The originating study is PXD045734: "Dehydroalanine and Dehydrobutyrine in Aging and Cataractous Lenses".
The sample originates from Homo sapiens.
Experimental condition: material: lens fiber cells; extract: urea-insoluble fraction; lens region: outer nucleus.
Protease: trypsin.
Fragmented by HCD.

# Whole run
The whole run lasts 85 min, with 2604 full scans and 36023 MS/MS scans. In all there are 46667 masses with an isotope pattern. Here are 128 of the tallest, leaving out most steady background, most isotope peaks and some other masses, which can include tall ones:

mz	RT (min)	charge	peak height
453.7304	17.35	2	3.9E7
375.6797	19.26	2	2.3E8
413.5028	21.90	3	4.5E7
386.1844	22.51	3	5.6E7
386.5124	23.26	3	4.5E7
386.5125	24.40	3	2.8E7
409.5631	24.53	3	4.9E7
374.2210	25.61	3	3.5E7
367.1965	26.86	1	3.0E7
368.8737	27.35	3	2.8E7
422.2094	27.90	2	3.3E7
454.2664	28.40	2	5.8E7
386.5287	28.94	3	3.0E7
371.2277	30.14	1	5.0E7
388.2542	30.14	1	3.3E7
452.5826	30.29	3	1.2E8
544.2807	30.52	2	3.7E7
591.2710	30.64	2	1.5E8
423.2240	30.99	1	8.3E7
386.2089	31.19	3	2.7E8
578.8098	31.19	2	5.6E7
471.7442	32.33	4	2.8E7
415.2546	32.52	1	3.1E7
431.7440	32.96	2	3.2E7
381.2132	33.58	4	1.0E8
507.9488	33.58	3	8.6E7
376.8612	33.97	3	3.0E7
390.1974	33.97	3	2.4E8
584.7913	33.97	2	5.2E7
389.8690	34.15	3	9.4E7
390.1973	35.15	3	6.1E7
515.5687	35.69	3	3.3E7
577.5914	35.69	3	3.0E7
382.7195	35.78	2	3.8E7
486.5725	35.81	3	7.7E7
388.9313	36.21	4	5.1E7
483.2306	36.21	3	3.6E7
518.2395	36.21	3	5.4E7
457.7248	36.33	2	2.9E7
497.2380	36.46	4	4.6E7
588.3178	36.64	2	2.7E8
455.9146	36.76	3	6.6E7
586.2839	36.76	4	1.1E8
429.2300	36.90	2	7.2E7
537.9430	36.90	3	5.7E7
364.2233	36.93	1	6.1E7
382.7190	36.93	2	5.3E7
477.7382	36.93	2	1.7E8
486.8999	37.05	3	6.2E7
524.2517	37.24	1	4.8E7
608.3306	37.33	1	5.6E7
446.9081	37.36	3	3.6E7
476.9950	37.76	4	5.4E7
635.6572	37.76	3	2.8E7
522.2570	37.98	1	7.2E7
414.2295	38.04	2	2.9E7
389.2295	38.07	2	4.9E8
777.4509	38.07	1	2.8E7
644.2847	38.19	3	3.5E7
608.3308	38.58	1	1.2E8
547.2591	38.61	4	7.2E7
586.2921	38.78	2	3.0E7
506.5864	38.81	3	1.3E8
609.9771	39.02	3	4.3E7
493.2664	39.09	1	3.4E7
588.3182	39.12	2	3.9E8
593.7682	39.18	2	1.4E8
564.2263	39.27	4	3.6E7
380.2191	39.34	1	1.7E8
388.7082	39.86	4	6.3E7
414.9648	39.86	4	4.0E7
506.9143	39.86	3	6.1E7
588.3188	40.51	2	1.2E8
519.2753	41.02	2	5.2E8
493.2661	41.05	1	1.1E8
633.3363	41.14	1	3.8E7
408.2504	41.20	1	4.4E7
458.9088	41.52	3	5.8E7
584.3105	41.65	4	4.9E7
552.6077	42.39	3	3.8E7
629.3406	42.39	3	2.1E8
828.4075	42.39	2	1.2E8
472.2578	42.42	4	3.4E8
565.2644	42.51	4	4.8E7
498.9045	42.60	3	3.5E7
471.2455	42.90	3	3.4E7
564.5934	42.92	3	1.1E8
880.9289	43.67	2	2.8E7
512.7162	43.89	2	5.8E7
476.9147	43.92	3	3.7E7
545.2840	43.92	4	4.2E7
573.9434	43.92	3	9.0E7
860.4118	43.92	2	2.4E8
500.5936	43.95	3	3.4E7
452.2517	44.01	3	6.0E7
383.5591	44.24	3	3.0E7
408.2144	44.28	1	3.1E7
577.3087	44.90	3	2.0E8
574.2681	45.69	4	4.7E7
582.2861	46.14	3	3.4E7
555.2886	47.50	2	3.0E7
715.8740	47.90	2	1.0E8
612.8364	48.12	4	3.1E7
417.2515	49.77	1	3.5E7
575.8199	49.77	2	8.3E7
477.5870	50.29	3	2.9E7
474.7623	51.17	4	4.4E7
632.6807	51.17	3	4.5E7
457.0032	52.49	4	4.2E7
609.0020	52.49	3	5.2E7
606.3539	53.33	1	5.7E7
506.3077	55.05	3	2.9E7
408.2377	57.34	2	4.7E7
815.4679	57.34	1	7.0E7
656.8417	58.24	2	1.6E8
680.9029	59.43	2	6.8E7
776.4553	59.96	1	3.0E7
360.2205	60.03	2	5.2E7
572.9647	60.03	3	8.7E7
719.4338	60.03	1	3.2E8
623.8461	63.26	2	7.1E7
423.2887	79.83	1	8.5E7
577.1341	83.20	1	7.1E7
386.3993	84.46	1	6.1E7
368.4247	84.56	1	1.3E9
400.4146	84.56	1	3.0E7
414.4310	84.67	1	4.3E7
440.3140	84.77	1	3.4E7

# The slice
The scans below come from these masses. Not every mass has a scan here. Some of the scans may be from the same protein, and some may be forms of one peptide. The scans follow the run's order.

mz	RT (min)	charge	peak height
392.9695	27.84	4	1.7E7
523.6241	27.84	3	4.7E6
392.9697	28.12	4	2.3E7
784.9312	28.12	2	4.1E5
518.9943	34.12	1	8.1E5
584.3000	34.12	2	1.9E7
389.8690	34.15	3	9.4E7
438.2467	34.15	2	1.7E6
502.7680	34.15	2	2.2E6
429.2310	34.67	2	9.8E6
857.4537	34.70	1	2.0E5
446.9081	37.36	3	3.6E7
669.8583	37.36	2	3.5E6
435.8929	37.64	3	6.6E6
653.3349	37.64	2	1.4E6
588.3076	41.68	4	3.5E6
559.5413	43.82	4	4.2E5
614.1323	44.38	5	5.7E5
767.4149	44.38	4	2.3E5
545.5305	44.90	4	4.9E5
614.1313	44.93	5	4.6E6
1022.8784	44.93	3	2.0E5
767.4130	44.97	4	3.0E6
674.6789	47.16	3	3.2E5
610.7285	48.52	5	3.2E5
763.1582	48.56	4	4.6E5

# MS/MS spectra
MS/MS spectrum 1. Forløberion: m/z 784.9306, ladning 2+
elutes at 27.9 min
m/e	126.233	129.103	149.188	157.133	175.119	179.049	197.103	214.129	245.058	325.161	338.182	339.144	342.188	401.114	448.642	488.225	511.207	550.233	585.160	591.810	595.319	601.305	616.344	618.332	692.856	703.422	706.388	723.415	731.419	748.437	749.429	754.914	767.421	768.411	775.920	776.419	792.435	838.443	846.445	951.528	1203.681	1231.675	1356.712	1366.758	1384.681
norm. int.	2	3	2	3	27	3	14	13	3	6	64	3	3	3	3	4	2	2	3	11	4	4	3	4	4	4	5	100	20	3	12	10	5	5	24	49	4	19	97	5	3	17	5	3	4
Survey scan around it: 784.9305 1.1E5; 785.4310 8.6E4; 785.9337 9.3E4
Marked peaks:
175.119	y1 +R
338.182	y2 +Y
595.319	y4 +KE
723.415	y5 +K
838.443	y6 +D
951.528	y7 +L
214.129	b2 +GR
342.188	b3 +Q
618.332	b5 +YL
731.419	b6 +L
846.445	b7 +D
1231.675	b10 +KKE
616.344	b10 2+
706.388	y5-NH3
197.103	b2-NH3
325.161	b3-NH3
488.225	b4-NH3
601.305	b5-NH3
703.422	a6
1203.681	a10
775.920	prec-H2O 2+
776.419	prec-NH3 2+
Likeliest peptide: GRQYLLDKKEYR (confident)

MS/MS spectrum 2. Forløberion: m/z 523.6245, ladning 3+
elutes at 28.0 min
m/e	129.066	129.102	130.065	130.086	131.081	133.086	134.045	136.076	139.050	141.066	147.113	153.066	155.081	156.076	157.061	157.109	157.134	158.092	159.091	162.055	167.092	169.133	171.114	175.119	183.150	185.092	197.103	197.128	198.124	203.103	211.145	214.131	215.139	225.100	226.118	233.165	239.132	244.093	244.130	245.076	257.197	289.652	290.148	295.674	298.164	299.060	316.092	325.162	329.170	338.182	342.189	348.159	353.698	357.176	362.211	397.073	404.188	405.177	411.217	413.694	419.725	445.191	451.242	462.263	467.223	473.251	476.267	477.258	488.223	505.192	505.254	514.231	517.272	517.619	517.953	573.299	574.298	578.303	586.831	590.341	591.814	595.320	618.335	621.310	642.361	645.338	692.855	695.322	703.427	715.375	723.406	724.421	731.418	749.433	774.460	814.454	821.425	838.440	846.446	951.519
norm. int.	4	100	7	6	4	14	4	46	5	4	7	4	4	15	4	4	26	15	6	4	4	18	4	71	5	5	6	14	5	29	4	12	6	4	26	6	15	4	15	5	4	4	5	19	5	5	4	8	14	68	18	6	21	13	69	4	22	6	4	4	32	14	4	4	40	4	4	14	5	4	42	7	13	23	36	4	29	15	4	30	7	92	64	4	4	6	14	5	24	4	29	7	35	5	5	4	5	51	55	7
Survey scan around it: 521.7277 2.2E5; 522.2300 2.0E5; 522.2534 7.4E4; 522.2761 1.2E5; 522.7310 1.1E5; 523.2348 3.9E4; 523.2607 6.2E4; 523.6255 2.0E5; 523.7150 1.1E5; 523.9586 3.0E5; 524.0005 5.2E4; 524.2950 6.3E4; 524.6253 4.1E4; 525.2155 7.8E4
The same neutral mass as scan 1, at another charge and at about the same time. Shared peaks include that scan's b6, b7, y1, y2, y4, y5, y6 and y7.
Marked peaks:
175.119	y1 +R
338.182	y2 +Y
467.223	y3 +E
595.320	y4 +K
298.164	y4 2+
723.406	y5 +K
362.211	y5 2+
838.440	y6 +D
419.725	y6 2+
951.519	y7 +L
476.267	y7 2+
214.131	b2 +GR
342.189	b3 +Q
505.254	b4 +Y
618.335	b5 +L
731.418	b6 +L
846.446	b7 +D
157.109	y1-H2O
158.092	y1-NH3
289.652	y4-NH3 2+
353.698	y5-NH3 2+
821.425	y6-NH3
411.217	y6-NH3 2+
197.103	b2-NH3
325.162	b3-NH3
488.223	b4-NH3
477.258	a4
590.341	a5
703.427	a6
517.619	prec-H2O 3+
517.953	prec-NH3 3+
244.130	internal DK
257.197	internal KK
136.076	imm. Y
Likeliest peptide: GRQYLLDKKEYR (confident)

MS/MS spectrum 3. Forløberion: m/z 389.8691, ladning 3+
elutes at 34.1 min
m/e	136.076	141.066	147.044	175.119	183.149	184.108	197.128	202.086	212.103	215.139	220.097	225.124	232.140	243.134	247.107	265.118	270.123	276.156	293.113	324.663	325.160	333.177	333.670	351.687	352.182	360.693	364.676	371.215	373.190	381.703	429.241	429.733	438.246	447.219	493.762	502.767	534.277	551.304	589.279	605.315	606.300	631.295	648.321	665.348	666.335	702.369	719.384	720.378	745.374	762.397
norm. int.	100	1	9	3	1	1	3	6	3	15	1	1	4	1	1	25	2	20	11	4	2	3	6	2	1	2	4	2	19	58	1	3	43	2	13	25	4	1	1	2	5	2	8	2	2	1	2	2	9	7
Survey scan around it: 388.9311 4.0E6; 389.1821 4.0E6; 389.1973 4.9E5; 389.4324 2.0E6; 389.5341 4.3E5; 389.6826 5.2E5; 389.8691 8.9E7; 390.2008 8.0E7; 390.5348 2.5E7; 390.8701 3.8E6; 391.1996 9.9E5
Marked peaks:
175.119	y1 +R
232.140	y2 +G
551.304	y4 +YR
276.156	y4 2+
665.348	y5 +N
333.177	y5 2+
762.397	y6 +P
381.703	y6 2+
438.246	y7 2+ +L
502.767	y8 2+ +E
293.113	b2 +YE
371.215	y3-NH3
534.277	y4-NH3
648.321	y5-NH3
324.663	y5-NH3 2+
745.374	y6-NH3
373.190	y6-NH3 2+
429.733	y7-NH3 2+
493.762	y8-H2O 2+
265.118	a2
184.108	internal PN-CO
212.103	internal PN
215.139	internal EL-CO
225.124	internal EL-H2O
243.134	internal EL
136.076	imm. Y
Likeliest peptide: YELPNYRGR (confident)

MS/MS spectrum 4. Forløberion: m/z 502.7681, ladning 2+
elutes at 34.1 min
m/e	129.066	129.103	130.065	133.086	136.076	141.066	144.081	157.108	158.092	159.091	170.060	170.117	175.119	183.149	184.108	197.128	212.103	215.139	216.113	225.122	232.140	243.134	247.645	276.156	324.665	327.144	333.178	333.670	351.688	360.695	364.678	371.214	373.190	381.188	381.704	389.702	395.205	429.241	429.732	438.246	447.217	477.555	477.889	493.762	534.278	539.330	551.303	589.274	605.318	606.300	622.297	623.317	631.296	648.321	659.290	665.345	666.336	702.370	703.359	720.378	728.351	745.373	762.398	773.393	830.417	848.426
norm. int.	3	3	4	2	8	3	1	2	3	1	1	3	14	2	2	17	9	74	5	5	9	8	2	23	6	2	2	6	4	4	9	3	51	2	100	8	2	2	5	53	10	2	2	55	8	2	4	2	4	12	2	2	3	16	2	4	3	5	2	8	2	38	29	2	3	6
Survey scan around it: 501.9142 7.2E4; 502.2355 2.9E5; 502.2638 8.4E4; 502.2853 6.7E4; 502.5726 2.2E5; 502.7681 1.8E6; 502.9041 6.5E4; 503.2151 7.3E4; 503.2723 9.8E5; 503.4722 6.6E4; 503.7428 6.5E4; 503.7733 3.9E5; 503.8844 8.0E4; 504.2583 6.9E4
Compared with scan 3, this peptide measures about 163.06 Da lighter. The two peak together, so the shorter may have broken off the longer in the ion source. Shared peaks include that scan's y2, y4, y4 2+, y5, y5 2+, y6, y6 2+ and y7 2+.
Marked peaks:
175.119	y1 +R
232.140	y2 +G
551.303	y4 +YR
276.156	y4 2+
665.345	y5 +N
333.178	y5 2+
762.398	y6 +P
381.704	y6 2+
438.246	y7 2+ +L
243.134	b2 +EL
773.393	b6
830.417	b7 +G
157.108	y1-H2O
158.092	y1-NH3
371.214	y3-NH3
534.278	y4-NH3
648.321	y5-NH3
324.665	y5-NH3 2+
745.373	y6-NH3
373.190	y6-NH3 2+
429.732	y7-NH3 2+
225.122	b2-H2O
215.139	a2
493.762	prec-H2O 2+
184.108	internal PN-CO
212.103	internal PN
136.076	imm. Y
Likeliest peptide: ELPNYRGR (confident)

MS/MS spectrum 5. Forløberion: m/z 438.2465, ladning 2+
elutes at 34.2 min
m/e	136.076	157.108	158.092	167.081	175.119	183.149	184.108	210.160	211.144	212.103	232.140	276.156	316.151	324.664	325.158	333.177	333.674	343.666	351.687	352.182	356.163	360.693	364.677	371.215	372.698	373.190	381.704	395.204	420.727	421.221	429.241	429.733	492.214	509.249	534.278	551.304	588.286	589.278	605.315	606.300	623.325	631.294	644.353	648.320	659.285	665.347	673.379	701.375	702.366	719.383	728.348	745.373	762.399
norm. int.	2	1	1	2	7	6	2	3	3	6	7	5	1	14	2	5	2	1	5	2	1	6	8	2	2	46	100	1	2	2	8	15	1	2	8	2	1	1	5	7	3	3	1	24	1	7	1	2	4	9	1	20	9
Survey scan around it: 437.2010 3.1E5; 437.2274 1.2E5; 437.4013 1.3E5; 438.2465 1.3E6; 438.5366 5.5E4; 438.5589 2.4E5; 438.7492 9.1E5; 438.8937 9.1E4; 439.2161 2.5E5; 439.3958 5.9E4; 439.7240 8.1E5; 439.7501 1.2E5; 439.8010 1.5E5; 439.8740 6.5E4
Relative to scan 4, this peptide measures about 129.04 Da lighter. The two peak together, so the shorter may have broken off the longer in the ion source. The peaks in common include that scan's y1, y2, y4, y4 2+, y5, y5 2+, y6 and y6 2+. Moved by the same mass: scan 4's b6 to 644.353 (b5 here), b7 to 701.375 (b6 here).
Marked peaks:
175.119	y1 +R
232.140	y2 +G
551.304	y4 +YR
276.156	y4 2+
665.347	y5 +N
333.177	y5 2+
762.399	y6 +P
381.704	y6 2+
211.144	b2 +LP
644.353	b5 +NYR
701.375	b6 +G
157.108	y1-H2O
158.092	y1-NH3
371.215	y3-NH3
534.278	y4-NH3
648.320	y5-NH3
324.664	y5-NH3 2+
745.373	y6-NH3
373.190	y6-NH3 2+
183.149	a2
673.379	a6
429.241	prec-H2O 2+
429.733	prec-NH3 2+
184.108	internal PN-CO
212.103	internal PN
588.286	internal PNYRG
136.076	imm. Y
Likeliest peptide: LPNYRGR (fairly confident)

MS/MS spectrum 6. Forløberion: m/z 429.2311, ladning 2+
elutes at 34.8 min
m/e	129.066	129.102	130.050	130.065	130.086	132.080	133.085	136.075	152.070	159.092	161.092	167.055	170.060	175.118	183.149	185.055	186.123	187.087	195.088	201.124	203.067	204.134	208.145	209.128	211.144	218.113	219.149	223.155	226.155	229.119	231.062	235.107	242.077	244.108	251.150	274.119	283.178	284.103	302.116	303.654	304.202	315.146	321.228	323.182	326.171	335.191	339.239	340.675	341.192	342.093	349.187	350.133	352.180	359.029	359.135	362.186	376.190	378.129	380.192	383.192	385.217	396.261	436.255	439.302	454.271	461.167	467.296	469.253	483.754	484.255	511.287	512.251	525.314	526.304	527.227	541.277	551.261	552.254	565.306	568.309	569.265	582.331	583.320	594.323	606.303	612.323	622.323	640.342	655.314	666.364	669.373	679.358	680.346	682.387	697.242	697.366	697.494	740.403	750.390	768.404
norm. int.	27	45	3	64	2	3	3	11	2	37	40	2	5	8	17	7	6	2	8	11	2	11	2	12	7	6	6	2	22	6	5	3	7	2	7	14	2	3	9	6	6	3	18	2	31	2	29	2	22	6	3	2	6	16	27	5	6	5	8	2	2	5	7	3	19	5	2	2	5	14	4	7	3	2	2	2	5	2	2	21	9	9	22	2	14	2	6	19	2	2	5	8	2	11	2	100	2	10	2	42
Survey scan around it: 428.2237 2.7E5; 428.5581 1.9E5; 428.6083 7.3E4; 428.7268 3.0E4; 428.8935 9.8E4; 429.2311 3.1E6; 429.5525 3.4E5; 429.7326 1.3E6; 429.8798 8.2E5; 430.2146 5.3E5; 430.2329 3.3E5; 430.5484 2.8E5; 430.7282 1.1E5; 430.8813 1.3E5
Marked peaks:
161.092	y2 +AA
218.113	y3 +G
226.155	b2 +KP
339.239	b3 +I
640.342	b5 +DW
697.366	b6 +G
349.187	b6 2+
768.404	b7 +A
208.145	b2-H2O
209.128	b2-NH3
321.228	b3-H2O
436.255	b4-H2O
679.358	b6-H2O
680.346	b6-NH3
340.675	b6-NH3 2+
750.390	b7-H2O
376.190	b7-NH3 2+
669.373	a6
315.146	internal WGA
326.171	internal PID
359.135	internal DWG
512.251	internal PIDW
159.092	imm. W
Likeliest peptide: KPIDWGAA (confident)

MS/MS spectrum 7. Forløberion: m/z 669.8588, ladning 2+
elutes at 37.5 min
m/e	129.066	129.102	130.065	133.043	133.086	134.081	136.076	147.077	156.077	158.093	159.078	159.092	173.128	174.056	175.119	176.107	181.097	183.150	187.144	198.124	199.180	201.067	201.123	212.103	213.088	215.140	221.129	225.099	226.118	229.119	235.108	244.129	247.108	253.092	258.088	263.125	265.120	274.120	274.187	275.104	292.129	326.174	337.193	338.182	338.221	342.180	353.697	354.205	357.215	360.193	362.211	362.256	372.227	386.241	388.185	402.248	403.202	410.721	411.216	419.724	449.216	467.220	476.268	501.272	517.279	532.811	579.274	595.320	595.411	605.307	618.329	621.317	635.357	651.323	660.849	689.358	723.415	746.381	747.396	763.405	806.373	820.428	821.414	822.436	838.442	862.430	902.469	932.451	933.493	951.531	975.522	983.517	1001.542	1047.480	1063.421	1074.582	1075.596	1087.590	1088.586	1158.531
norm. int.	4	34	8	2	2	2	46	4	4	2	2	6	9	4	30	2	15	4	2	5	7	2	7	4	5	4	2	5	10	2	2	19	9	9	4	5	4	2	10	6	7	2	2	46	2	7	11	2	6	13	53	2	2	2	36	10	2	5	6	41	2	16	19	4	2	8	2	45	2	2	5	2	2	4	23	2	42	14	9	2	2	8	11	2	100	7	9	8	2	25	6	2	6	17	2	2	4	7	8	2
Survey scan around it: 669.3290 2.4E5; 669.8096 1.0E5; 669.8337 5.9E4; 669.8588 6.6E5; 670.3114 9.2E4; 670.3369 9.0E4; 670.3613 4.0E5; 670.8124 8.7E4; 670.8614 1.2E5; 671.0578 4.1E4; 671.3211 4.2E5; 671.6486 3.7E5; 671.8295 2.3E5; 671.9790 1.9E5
Against scan 1, the neutral mass is about 230.14 Da lighter. Recurring here: scan 1's y1, y2, y4, y5, y6 and y7. Shifted by that mass: that scan's b5 to 388.185 (b3 here), b6 to 501.272 (b4 here), b10 to 1001.542 (b8 here).
Marked peaks:
175.119	y1 +R
338.182	y2 +Y
467.220	y3 +E
595.320	y4 +K
723.415	y5 +K
362.211	y5 2+
838.442	y6 +D
419.724	y6 2+
951.531	y7 +L
476.268	y7 2+
532.811	y8 2+ +L
275.104	b2 +(-17.03)-QY
388.185	b3 +L
501.272	b4 +L
1001.542	b8
158.093	y1-NH3
449.216	y3-H2O
353.697	y5-NH3 2+
820.428	y6-H2O
821.414	y6-NH3
410.721	y6-H2O 2+
411.216	y6-NH3 2+
983.517	b8-H2O
247.108	a2
360.193	a3
660.849	prec-H2O 2+
201.123	internal LD-CO
229.119	internal LD
244.129	internal DK
357.215	internal LDK
372.227	internal DKK
386.241	internal KKE
136.076	imm. Y
Likeliest peptide: (-17.03)-QYLLDKKEYR (confident)

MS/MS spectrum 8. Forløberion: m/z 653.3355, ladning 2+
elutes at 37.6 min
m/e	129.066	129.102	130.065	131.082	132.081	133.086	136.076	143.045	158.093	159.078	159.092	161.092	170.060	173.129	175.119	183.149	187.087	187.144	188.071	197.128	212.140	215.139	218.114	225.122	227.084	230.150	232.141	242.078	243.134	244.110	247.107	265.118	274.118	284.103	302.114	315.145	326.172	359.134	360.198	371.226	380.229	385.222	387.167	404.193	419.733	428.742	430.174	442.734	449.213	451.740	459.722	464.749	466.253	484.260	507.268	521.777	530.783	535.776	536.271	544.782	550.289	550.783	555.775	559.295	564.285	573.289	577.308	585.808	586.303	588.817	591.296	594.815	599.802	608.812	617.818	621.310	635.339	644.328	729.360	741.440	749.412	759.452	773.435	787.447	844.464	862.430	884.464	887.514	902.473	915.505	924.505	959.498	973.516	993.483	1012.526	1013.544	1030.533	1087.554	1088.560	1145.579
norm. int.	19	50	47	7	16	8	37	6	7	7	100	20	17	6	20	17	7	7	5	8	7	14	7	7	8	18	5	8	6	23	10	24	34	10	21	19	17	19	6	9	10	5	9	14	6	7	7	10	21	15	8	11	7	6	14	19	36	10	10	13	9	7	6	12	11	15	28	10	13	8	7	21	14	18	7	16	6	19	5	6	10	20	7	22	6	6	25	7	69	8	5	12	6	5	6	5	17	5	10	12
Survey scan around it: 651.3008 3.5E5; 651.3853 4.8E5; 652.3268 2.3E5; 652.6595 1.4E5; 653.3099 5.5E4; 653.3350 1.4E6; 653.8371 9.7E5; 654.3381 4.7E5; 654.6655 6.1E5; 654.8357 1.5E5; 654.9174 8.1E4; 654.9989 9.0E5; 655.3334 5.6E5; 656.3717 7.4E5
Relative to scan 6, the neutral mass is about 448.21 Da heavier. The peaks in common include that scan's y2 and y3. Shifted by that mass, divided by the ion's charge: scan 6's b3 to 787.447 (b6 here), b5 to 1088.560 (b8 here), b6 to 1145.579 (b9 here), b6 2+ to 573.289 (b9 2+ here).
Marked peaks:
161.092	y2 +AA
218.114	y3 +G
404.193	y4 +W
729.360	y7 +PID
1013.544	y9 +RK
588.817	y10 2+ +Y
449.213	b3 +EYR
577.308	b4 +K
787.447	b6 +PI
902.473	b7 +D
451.740	b7 2+
1088.560	b8 +W
544.782	b8 2+
1145.579	b9 +G
573.289	b9 2+
608.812	b10 2+ +A
559.295	b4-H2O
385.222	b6-H2O 2+
884.464	b7-H2O
442.734	b7-H2O 2+
535.776	b8-H2O 2+
536.271	b8-NH3 2+
564.285	b9-H2O 2+
599.802	b10-H2O 2+
265.118	a2
759.452	a6
644.328	prec-H2O 2+
315.145	internal WGA
326.172	internal PID
359.134	internal DWG
430.174	internal DWGA
136.076	imm. Y
159.092	imm. W
Likeliest peptide: EYRKPIDWGAA (confident)

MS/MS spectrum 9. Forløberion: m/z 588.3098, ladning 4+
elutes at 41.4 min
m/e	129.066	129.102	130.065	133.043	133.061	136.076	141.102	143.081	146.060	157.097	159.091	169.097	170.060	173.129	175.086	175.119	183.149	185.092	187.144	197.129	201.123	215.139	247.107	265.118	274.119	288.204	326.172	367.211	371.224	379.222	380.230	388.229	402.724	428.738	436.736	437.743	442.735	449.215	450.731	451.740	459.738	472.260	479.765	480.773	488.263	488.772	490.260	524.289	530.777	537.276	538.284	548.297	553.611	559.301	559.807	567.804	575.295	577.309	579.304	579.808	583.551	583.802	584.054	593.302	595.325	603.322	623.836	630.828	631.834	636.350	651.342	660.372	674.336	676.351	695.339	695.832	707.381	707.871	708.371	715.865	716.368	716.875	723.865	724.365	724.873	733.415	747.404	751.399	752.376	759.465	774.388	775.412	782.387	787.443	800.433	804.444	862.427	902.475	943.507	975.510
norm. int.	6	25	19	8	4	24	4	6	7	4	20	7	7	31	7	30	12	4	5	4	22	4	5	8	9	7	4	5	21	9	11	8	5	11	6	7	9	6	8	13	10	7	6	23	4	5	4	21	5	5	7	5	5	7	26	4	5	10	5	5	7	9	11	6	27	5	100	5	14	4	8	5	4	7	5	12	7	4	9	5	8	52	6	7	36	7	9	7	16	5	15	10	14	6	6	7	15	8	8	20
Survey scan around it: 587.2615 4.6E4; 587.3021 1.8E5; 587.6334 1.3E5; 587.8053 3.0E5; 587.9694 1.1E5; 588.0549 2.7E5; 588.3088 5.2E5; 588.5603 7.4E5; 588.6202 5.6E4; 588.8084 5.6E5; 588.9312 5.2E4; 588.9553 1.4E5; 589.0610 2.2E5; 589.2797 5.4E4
Compared with scan 8, the neutral mass is about 1044.55 Da heavier. The peaks in common include scan 8's b3, b4, b6, b7 and b7 2+.
Marked peaks:
175.119	y1 +R
480.773	y8 2+
524.289	y9 2+ +S
559.807	y10 2+ +A
595.325	y11 2+ +A
623.836	y12 2+ +G
724.873	y13 2+ +W(+15.99)
782.387	y14 2+ +D
449.215	b3 +EYR
577.309	b4 +K
787.443	b6 +PI
902.475	b7 +D
451.740	b7 2+
548.297	y4-NH3
676.351	y5-NH3
943.507	y8-NH3
472.260	y8-NH3 2+
715.865	y13-H2O 2+
559.301	b4-H2O
442.735	b7-H2O 2+
265.118	a2
583.802	prec-H2O 4+
584.054	prec-NH3 4+
129.066	internal GA
141.102	internal PA-CO
143.081	internal AA
157.097	internal SP-CO
169.097	internal PA
185.092	internal SP
326.172	internal PID
136.076	imm. Y
159.091	imm. W
716.368	y13-H2O 2+ isotope
Likeliest peptide: EYRKPIDW(+15.99)GAASPAVQSFRR (leaning)

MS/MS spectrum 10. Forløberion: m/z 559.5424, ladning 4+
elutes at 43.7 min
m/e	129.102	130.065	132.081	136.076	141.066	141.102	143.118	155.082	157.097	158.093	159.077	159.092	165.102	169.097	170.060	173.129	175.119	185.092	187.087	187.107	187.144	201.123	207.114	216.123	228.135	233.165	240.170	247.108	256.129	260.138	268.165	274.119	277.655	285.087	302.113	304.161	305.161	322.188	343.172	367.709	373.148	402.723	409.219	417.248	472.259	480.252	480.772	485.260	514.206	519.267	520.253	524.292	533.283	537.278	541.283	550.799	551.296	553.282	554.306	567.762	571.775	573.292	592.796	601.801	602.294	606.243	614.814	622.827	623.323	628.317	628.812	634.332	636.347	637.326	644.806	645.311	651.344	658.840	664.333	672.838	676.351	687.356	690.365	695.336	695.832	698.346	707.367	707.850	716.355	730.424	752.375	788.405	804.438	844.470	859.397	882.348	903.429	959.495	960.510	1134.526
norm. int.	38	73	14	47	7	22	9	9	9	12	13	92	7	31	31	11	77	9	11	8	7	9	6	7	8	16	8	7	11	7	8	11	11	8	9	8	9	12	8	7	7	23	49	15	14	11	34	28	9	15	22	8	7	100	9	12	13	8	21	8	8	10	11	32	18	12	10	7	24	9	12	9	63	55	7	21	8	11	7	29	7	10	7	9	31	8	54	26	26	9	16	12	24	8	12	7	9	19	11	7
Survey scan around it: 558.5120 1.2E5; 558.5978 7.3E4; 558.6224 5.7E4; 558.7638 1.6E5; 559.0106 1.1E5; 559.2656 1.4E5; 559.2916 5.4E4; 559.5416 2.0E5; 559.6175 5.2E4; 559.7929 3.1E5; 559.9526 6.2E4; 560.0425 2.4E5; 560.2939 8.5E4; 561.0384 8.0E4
Marked peaks:
175.119	y1 +R
322.188	y2 +F
409.219	y3 +S
537.278	y4 +Q
636.347	y5 +V
804.438	y7 +PA
402.723	y7 2+
472.259	y17 4+
634.332	b4
844.470	b6 +PI
959.495	b7 +D
480.252	b7 2+
573.292	b8 2+ +W
601.801	b9 2+ +G
637.326	b10 2+ +A
672.838	b11 2+ +A
716.355	b12 2+ +S
158.093	y1-NH3
305.161	y2-NH3
519.267	y4-H2O
520.253	y4-NH3
260.138	y4-H2O 2+
592.796	b9-H2O 2+
628.317	b10-H2O 2+
628.812	b10-NH3 2+
159.077	a1
141.102	internal PA-CO
157.097	internal SP-CO
169.097	internal PA
185.092	internal SP
228.135	internal VQ
256.129	internal ASP
268.165	internal PAV
274.119	internal DW-CO
302.113	internal DW
136.076	imm. Y
159.092	imm. W
Likeliest peptide: (+57.02)-EYRKPIDWGAASPAVQSFR (doubtful) or EYRK(+57.02)PIDWGAASPAVQSFR (doubtful) or E(+57.02)YRKPIDWGAASPAVQSFR (doubtful)

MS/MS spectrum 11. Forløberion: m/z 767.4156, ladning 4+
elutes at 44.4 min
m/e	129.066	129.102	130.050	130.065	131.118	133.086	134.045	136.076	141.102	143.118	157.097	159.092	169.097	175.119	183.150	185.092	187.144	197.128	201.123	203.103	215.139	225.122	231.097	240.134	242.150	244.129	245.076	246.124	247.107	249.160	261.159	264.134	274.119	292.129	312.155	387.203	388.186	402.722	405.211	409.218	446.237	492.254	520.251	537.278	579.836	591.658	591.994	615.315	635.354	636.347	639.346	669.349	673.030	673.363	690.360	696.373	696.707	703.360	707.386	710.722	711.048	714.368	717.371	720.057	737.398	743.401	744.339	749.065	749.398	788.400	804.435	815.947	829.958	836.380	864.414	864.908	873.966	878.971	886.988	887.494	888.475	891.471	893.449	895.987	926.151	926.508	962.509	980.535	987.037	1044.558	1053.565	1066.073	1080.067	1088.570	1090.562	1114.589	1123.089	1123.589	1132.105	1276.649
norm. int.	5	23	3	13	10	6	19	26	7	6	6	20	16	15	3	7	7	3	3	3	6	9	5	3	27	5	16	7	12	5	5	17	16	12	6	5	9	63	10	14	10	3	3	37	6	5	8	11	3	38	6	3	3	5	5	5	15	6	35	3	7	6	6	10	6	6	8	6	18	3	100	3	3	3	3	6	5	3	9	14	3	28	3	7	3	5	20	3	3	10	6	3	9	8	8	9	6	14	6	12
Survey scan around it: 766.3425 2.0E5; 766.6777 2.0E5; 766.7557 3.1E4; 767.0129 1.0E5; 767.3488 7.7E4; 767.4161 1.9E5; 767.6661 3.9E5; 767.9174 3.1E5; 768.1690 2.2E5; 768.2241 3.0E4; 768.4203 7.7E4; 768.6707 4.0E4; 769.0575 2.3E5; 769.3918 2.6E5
Marked peaks:
175.119	y1 +R
409.218	y3 +SF
537.278	y4 +Q
636.347	y5 +V
707.386	y6 +A
804.435	y7 +P
402.722	y7 2+
891.471	y8 +S
446.237	y8 2+
962.509	y9 +A
1090.562	y11 +GA
1276.649	y12 +W
292.129	b2 +QY
405.211	b3 +L
895.987	b14 2+
1088.570	b18 2+
1132.105	b19 2+ +S
520.251	y4-NH3
690.360	y6-NH3
274.119	b2-H2O
387.203	b3-H2O
388.186	b3-NH3
615.315	b5-H2O
743.401	b6-H2O
829.958	b13-NH3 2+
886.988	b14-H2O 2+
887.494	b14-NH3 2+
980.535	b15-NH3 2+
1044.558	b17-NH3 2+
1080.067	b18-NH3 2+
1123.089	b19-H2O 2+
1123.589	b19-NH3 2+
264.134	a2
129.066	internal GA
141.102	internal PA-CO
157.097	internal SP-CO
169.097	internal PA
185.092	internal SP
244.129	internal DK
136.076	imm. Y
159.092	imm. W
Likeliest peptide: QYLLDKKEYRKPIDWGAASPAVQSFR (fairly confident)

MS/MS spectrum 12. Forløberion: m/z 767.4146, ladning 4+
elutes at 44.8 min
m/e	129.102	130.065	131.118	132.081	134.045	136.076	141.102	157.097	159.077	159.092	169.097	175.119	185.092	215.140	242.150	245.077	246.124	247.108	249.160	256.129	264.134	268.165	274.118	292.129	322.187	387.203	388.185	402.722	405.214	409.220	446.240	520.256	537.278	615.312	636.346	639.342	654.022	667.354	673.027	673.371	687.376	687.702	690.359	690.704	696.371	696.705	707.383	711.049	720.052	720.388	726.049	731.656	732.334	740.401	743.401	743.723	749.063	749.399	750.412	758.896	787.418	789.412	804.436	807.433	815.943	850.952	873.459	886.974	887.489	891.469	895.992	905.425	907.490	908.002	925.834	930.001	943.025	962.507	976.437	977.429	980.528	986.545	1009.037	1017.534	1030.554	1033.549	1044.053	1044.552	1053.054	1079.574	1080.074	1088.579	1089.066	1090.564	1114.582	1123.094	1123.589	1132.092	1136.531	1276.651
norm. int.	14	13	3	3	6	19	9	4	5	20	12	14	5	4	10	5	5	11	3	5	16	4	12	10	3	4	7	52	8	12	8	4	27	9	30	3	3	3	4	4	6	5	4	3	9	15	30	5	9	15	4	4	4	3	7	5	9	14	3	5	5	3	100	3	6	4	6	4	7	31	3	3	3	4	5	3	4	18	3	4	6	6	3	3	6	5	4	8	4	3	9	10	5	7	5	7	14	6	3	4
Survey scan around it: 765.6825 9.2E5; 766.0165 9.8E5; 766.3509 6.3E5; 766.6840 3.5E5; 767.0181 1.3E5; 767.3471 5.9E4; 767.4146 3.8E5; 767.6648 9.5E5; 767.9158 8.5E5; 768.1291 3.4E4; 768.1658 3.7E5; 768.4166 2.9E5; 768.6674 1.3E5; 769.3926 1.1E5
The same precursor as scan 11 and at about the same time. Shared peaks include that scan's y6, y7, y7 2+, y8, y8 2+, y9, y11 and y12.
Marked peaks:
175.119	y1 +R
322.187	y2 +F
409.220	y3 +S
537.278	y4 +Q
636.346	y5 +V
707.383	y6 +A
804.436	y7 +P
402.722	y7 2+
891.469	y8 +S
446.240	y8 2+
962.507	y9 +A
1033.549	y10 +A
1090.564	y11 +G
1276.651	y12 +W
925.834	y24 3+
292.129	b2 +QY
405.214	b3 +L
895.992	b14 2+
1053.054	b17 2+ +WGA
1088.579	b18 2+ +A
726.049	b18 3+
1132.092	b19 2+ +S
787.418	b20 3+ +P
520.256	y4-NH3
690.359	y6-NH3
873.459	y8-H2O
274.118	b2-H2O
387.203	b3-H2O
388.185	b3-NH3
615.312	b5-H2O
887.489	b14-NH3 2+
980.528	b15-NH3 2+
1009.037	b16-NH3 2+
1044.053	b17-H2O 2+
1044.552	b17-NH3 2+
1079.574	b18-H2O 2+
1080.074	b18-NH3 2+
1123.094	b19-H2O 2+
1123.589	b19-NH3 2+
264.134	a2
141.102	internal PA-CO
157.097	internal SP-CO
159.077	internal AS
169.097	internal PA
185.092	internal SP
256.129	internal ASP
268.165	internal PAV
136.076	imm. Y
159.092	imm. W
Likeliest peptide: QYLLDKKEYRKPIDWGAASPAVQSFR (confident)

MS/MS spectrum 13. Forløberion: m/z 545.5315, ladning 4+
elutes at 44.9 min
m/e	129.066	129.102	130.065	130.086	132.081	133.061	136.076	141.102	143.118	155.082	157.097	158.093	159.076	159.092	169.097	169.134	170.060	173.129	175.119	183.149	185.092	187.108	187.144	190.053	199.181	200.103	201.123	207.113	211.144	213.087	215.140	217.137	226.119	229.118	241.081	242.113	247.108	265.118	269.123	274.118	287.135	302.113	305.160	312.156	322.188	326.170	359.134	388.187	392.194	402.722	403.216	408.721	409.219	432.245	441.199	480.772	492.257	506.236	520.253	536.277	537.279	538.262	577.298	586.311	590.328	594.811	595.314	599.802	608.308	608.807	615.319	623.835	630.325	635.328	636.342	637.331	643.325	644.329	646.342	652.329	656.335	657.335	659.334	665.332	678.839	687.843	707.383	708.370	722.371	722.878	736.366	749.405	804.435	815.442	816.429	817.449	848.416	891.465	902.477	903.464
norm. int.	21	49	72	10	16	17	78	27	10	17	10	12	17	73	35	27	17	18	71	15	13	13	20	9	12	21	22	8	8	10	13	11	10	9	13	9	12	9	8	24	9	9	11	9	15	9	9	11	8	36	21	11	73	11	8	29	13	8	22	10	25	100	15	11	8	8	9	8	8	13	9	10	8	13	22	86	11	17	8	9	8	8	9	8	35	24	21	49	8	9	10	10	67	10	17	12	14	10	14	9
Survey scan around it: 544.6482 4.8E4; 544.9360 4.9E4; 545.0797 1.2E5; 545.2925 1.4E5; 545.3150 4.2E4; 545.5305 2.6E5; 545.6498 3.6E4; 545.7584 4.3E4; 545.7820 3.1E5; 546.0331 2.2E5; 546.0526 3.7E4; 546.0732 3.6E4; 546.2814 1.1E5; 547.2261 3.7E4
Marked peaks:
175.119	y1 +R
322.188	y2 +F
409.219	y3 +S
537.279	y4 +Q
636.342	y5 +V
707.383	y6 +A
804.435	y7 +P
402.722	y7 2+
891.465	y8 +S
902.477	b7
608.807	b10 2+ +WGA
644.329	b11 2+ +A
687.843	b12 2+ +S
736.366	b13 2+ +P
158.093	y1-NH3
305.160	y2-NH3
392.194	y3-NH3
520.253	y4-NH3
657.335	b5-NH3
599.802	b10-H2O 2+
635.328	b11-H2O 2+
678.839	b12-H2O 2+
265.118	a2
200.103	internal GAA
287.135	internal GAAS
326.170	internal PID
359.134	internal DWG
630.325	internal PAVQSF
136.076	imm. Y
159.092	imm. W
Likeliest peptide: EYRKPIDWGAASPAVQSFR isolated at M+1 (fairly confident)

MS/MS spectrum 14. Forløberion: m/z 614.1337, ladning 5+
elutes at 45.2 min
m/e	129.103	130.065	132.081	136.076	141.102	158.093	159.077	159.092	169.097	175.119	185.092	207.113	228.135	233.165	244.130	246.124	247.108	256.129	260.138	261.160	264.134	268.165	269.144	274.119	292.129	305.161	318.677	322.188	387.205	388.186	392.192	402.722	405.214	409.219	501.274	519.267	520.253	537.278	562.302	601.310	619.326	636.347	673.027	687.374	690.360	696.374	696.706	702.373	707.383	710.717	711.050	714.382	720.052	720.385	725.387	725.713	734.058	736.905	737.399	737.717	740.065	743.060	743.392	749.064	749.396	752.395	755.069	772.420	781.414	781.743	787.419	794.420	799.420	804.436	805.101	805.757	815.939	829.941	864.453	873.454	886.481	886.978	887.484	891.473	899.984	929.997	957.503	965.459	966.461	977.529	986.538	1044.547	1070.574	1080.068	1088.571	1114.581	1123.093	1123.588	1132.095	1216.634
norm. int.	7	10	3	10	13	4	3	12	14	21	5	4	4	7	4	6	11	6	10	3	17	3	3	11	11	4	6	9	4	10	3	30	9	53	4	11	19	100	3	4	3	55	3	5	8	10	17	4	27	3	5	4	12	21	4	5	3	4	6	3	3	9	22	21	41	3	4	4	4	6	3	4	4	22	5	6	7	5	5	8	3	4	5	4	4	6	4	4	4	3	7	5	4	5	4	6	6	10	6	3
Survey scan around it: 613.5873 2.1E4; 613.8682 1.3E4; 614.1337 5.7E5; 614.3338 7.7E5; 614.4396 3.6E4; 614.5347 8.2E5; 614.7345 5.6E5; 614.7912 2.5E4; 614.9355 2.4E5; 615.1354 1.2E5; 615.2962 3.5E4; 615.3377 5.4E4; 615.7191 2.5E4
Same neutral mass as scan 11, in a different charge state. Recurring here: that scan's y1, y3, y4, y5, y6, y7, y7 2+ and y8.
Marked peaks:
175.119	y1 +R
322.188	y2 +F
409.219	y3 +S
537.278	y4 +Q
269.144	y4 2+
636.347	y5 +V
318.677	y5 2+
707.383	y6 +A
804.436	y7 +P
402.722	y7 2+
891.473	y8 +S
292.129	b2 +QY
405.214	b3 +L
702.373	b17 3+
1132.095	b19 2+ +AS
755.069	b19 3+
787.419	b20 3+ +P
158.093	y1-NH3
305.161	y2-NH3
392.192	y3-NH3
519.267	y4-H2O
520.253	y4-NH3
260.138	y4-H2O 2+
619.326	y5-NH3
690.360	y6-NH3
873.454	y8-H2O
274.119	b2-H2O
387.205	b3-H2O
388.186	b3-NH3
501.274	b4-NH3
887.484	b14-NH3 2+
1044.547	b17-NH3 2+
1080.068	b18-NH3 2+
1123.093	b19-H2O 2+
1123.588	b19-NH3 2+
264.134	a2
141.102	internal PA-CO
159.077	internal AS
169.097	internal PA
185.092	internal SP
228.135	internal VQ
244.130	internal DK
256.129	internal ASP
268.165	internal PAV
136.076	imm. Y
159.092	imm. W
Likeliest peptide: QYLLDKKEYRKPIDWGAASPAVQSFR (fairly confident)

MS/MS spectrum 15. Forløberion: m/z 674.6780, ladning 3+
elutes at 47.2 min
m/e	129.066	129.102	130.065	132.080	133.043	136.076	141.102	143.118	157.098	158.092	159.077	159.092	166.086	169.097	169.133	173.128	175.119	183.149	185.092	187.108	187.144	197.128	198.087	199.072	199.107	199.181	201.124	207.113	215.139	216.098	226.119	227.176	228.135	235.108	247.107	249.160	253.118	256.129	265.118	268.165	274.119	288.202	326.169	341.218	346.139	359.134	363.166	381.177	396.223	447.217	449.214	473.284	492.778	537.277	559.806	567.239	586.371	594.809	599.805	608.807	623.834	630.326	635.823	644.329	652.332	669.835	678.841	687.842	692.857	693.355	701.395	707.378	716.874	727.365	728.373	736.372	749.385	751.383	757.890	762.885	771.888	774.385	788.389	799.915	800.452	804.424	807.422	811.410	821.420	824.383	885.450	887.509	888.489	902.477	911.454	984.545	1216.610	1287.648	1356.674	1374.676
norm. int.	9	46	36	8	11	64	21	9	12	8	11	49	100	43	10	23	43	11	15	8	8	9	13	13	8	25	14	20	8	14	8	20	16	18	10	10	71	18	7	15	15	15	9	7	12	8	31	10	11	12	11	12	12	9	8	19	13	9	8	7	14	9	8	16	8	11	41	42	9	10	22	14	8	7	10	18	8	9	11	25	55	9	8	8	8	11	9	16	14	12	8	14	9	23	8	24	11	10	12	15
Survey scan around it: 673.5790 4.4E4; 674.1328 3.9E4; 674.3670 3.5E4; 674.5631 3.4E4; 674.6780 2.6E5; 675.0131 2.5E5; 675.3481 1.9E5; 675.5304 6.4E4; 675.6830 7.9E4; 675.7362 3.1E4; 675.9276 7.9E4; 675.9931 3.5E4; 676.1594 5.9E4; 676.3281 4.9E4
Compared with scan 8, this peptide measures about 716.36 Da heavier. The peaks in common include that scan's b3, b7 and b10 2+.
Marked peaks:
166.086	y1 +F
253.118	y2 +S
381.177	y3 +Q
449.214	b3 +EYR
902.477	b7
1216.610	b10 +WGA
608.807	b10 2+
1287.648	b11 +A
644.329	b11 2+
1374.676	b12 +S
687.842	b12 2+
736.372	b13 2+ +P
771.888	b14 2+ +A
821.420	b15 2+ +V
885.450	b16 2+ +Q
235.108	y2-H2O
363.166	y3-H2O
630.326	y6-H2O
788.389	y8-H2O
599.805	b10-H2O 2+
1356.674	b12-H2O
678.841	b12-H2O 2+
727.365	b13-H2O 2+
762.885	b14-H2O 2+
265.118	a2
129.066	internal GA
141.102	internal PA-CO
157.098	internal SP-CO
159.077	internal AS
169.097	internal PA
185.092	internal SP
198.087	internal QS-H2O
216.098	internal QS
228.135	internal VQ
256.129	internal ASP
268.165	internal PAV
326.169	internal PID
359.134	internal DWG
396.223	internal PAVQ
136.076	imm. Y
159.092	imm. W
Likeliest peptide: EYRKPIDWGAASPAVQSF (confident)

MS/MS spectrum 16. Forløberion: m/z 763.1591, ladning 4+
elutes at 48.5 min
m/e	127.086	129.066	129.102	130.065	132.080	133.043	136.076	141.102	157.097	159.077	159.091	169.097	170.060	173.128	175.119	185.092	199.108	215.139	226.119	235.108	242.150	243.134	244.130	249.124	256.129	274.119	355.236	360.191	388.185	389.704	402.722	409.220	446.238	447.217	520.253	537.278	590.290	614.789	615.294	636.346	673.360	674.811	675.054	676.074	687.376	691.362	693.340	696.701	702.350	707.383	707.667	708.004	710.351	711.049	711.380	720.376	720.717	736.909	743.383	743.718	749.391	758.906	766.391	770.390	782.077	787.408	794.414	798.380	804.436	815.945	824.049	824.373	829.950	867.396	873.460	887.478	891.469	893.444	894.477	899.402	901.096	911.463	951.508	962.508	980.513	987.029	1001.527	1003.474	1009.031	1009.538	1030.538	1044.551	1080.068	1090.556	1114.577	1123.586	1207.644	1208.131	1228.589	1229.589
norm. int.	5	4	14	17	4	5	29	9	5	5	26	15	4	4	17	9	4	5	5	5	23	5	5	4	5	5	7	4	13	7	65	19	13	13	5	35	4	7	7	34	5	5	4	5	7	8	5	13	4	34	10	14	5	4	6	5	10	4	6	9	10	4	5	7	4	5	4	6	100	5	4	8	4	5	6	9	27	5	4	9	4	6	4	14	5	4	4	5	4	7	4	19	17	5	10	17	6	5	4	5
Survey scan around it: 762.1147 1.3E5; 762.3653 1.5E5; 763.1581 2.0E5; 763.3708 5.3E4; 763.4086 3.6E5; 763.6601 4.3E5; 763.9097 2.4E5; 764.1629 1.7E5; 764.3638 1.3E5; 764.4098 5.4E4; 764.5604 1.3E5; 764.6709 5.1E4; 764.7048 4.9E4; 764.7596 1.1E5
Against scan 12, this peptide measures about 17.02 Da lighter. Recurring here: that scan's y5, y6, y7, y7 2+, y8, y8 2+, y9 and y11. Shifted by that mass, divided by the ion's charge: scan 12's b3 to 388.185, b14 2+ to 887.478, b17 2+ to 1044.551, b18 2+ to 1080.068, b18 3+ to 720.376.
Marked peaks:
175.119	y1 +R
409.220	y3 +SF
537.278	y4 +Q
636.346	y5 +V
707.383	y6 +A
804.436	y7 +P
402.722	y7 2+
891.469	y8 +S
446.238	y8 2+
962.508	y9 +A
1090.556	y11 +GA
388.185	b3 +(-17.03)-QYL
1001.527	b8
887.478	b14 2+
980.513	b15 2+ +W
1009.031	b16 2+ +G
1044.551	b17 2+ +A
696.701	b17 3+
1080.068	b18 2+ +A
720.376	b18 3+
1123.586	b19 2+ +S
749.391	b19 3+
520.253	y4-NH3
787.408	y7-NH3
873.460	y8-H2O
1114.577	b19-H2O 2+
360.191	a3
129.066	internal GA
141.102	internal PA-CO
157.097	internal SP-CO
159.077	internal AS
169.097	internal PA
185.092	internal SP
235.108	internal SF
244.130	internal DK
256.129	internal ASP
136.076	imm. Y
159.091	imm. W
720.717	b18 3+ isotope
1009.538	b16 2+ isotope
Likeliest peptide: (-17.03)-QYLLDKKEYRKPIDWGAASPAVQSFR (confident)

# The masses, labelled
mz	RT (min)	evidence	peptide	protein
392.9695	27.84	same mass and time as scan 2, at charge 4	GRQYLLDKKEYR	CRYGS
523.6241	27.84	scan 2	GRQYLLDKKEYR	CRYGS
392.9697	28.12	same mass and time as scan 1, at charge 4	GRQYLLDKKEYR	CRYGS
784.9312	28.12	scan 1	GRQYLLDKKEYR	CRYGS
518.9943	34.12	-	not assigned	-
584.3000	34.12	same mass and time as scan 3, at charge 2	YELPNYRGR	CRYGS (or a close relative)
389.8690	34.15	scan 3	YELPNYRGR	CRYGS (or a close relative)
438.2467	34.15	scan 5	LPNYRGR	CRYGS (or a close relative)
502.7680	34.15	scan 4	ELPNYRGR	CRYGS (or a close relative)
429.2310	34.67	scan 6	KPIDWGAA	CRYGS
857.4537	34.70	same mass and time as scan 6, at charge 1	KPIDWGAA	CRYGS
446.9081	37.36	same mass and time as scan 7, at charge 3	(-17.03)-QYLLDKKEYR	CRYGS
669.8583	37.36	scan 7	(-17.03)-QYLLDKKEYR	CRYGS
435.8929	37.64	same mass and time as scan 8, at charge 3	EYRKPIDWGAA	CRYGS
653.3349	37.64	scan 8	EYRKPIDWGAA	CRYGS
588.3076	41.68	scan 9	EYRKPIDW(+15.99)GAASPAVQSFRR (uncertain)	CRYGS, if the peptide is right
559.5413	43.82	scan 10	(+57.02)-EYRKPIDWGAASPAVQSFR (only a guess)	CRYGS, if the peptide is right
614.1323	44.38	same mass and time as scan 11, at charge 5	QYLLDKKEYRKPIDWGAASPAVQSFR	CRYGS
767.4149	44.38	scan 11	QYLLDKKEYRKPIDWGAASPAVQSFR	CRYGS
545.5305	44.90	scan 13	EYRKPIDWGAASPAVQSFR isolated at M+1	CRYGS
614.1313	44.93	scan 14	QYLLDKKEYRKPIDWGAASPAVQSFR	CRYGS
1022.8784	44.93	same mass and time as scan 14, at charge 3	QYLLDKKEYRKPIDWGAASPAVQSFR	CRYGS
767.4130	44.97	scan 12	QYLLDKKEYRKPIDWGAASPAVQSFR	CRYGS
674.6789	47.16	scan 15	EYRKPIDWGAASPAVQSF	CRYGS
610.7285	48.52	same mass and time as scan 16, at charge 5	(-17.03)-QYLLDKKEYRKPIDWGAASPAVQSFR	CRYGS
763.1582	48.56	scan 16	(-17.03)-QYLLDKKEYRKPIDWGAASPAVQSFR	CRYGS

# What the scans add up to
- Scans 1, 2, 3, 4, 5, 6, 7, 8, 11, 12, 13, 14, 15 and 16: 10 peptides of Gamma-crystallin S (CRYGS, P22914). These scans cover residues 140-174 of its 178 residues. 3 of the peptides could also come from a close relative. Scans 9 and 10 may belong here too.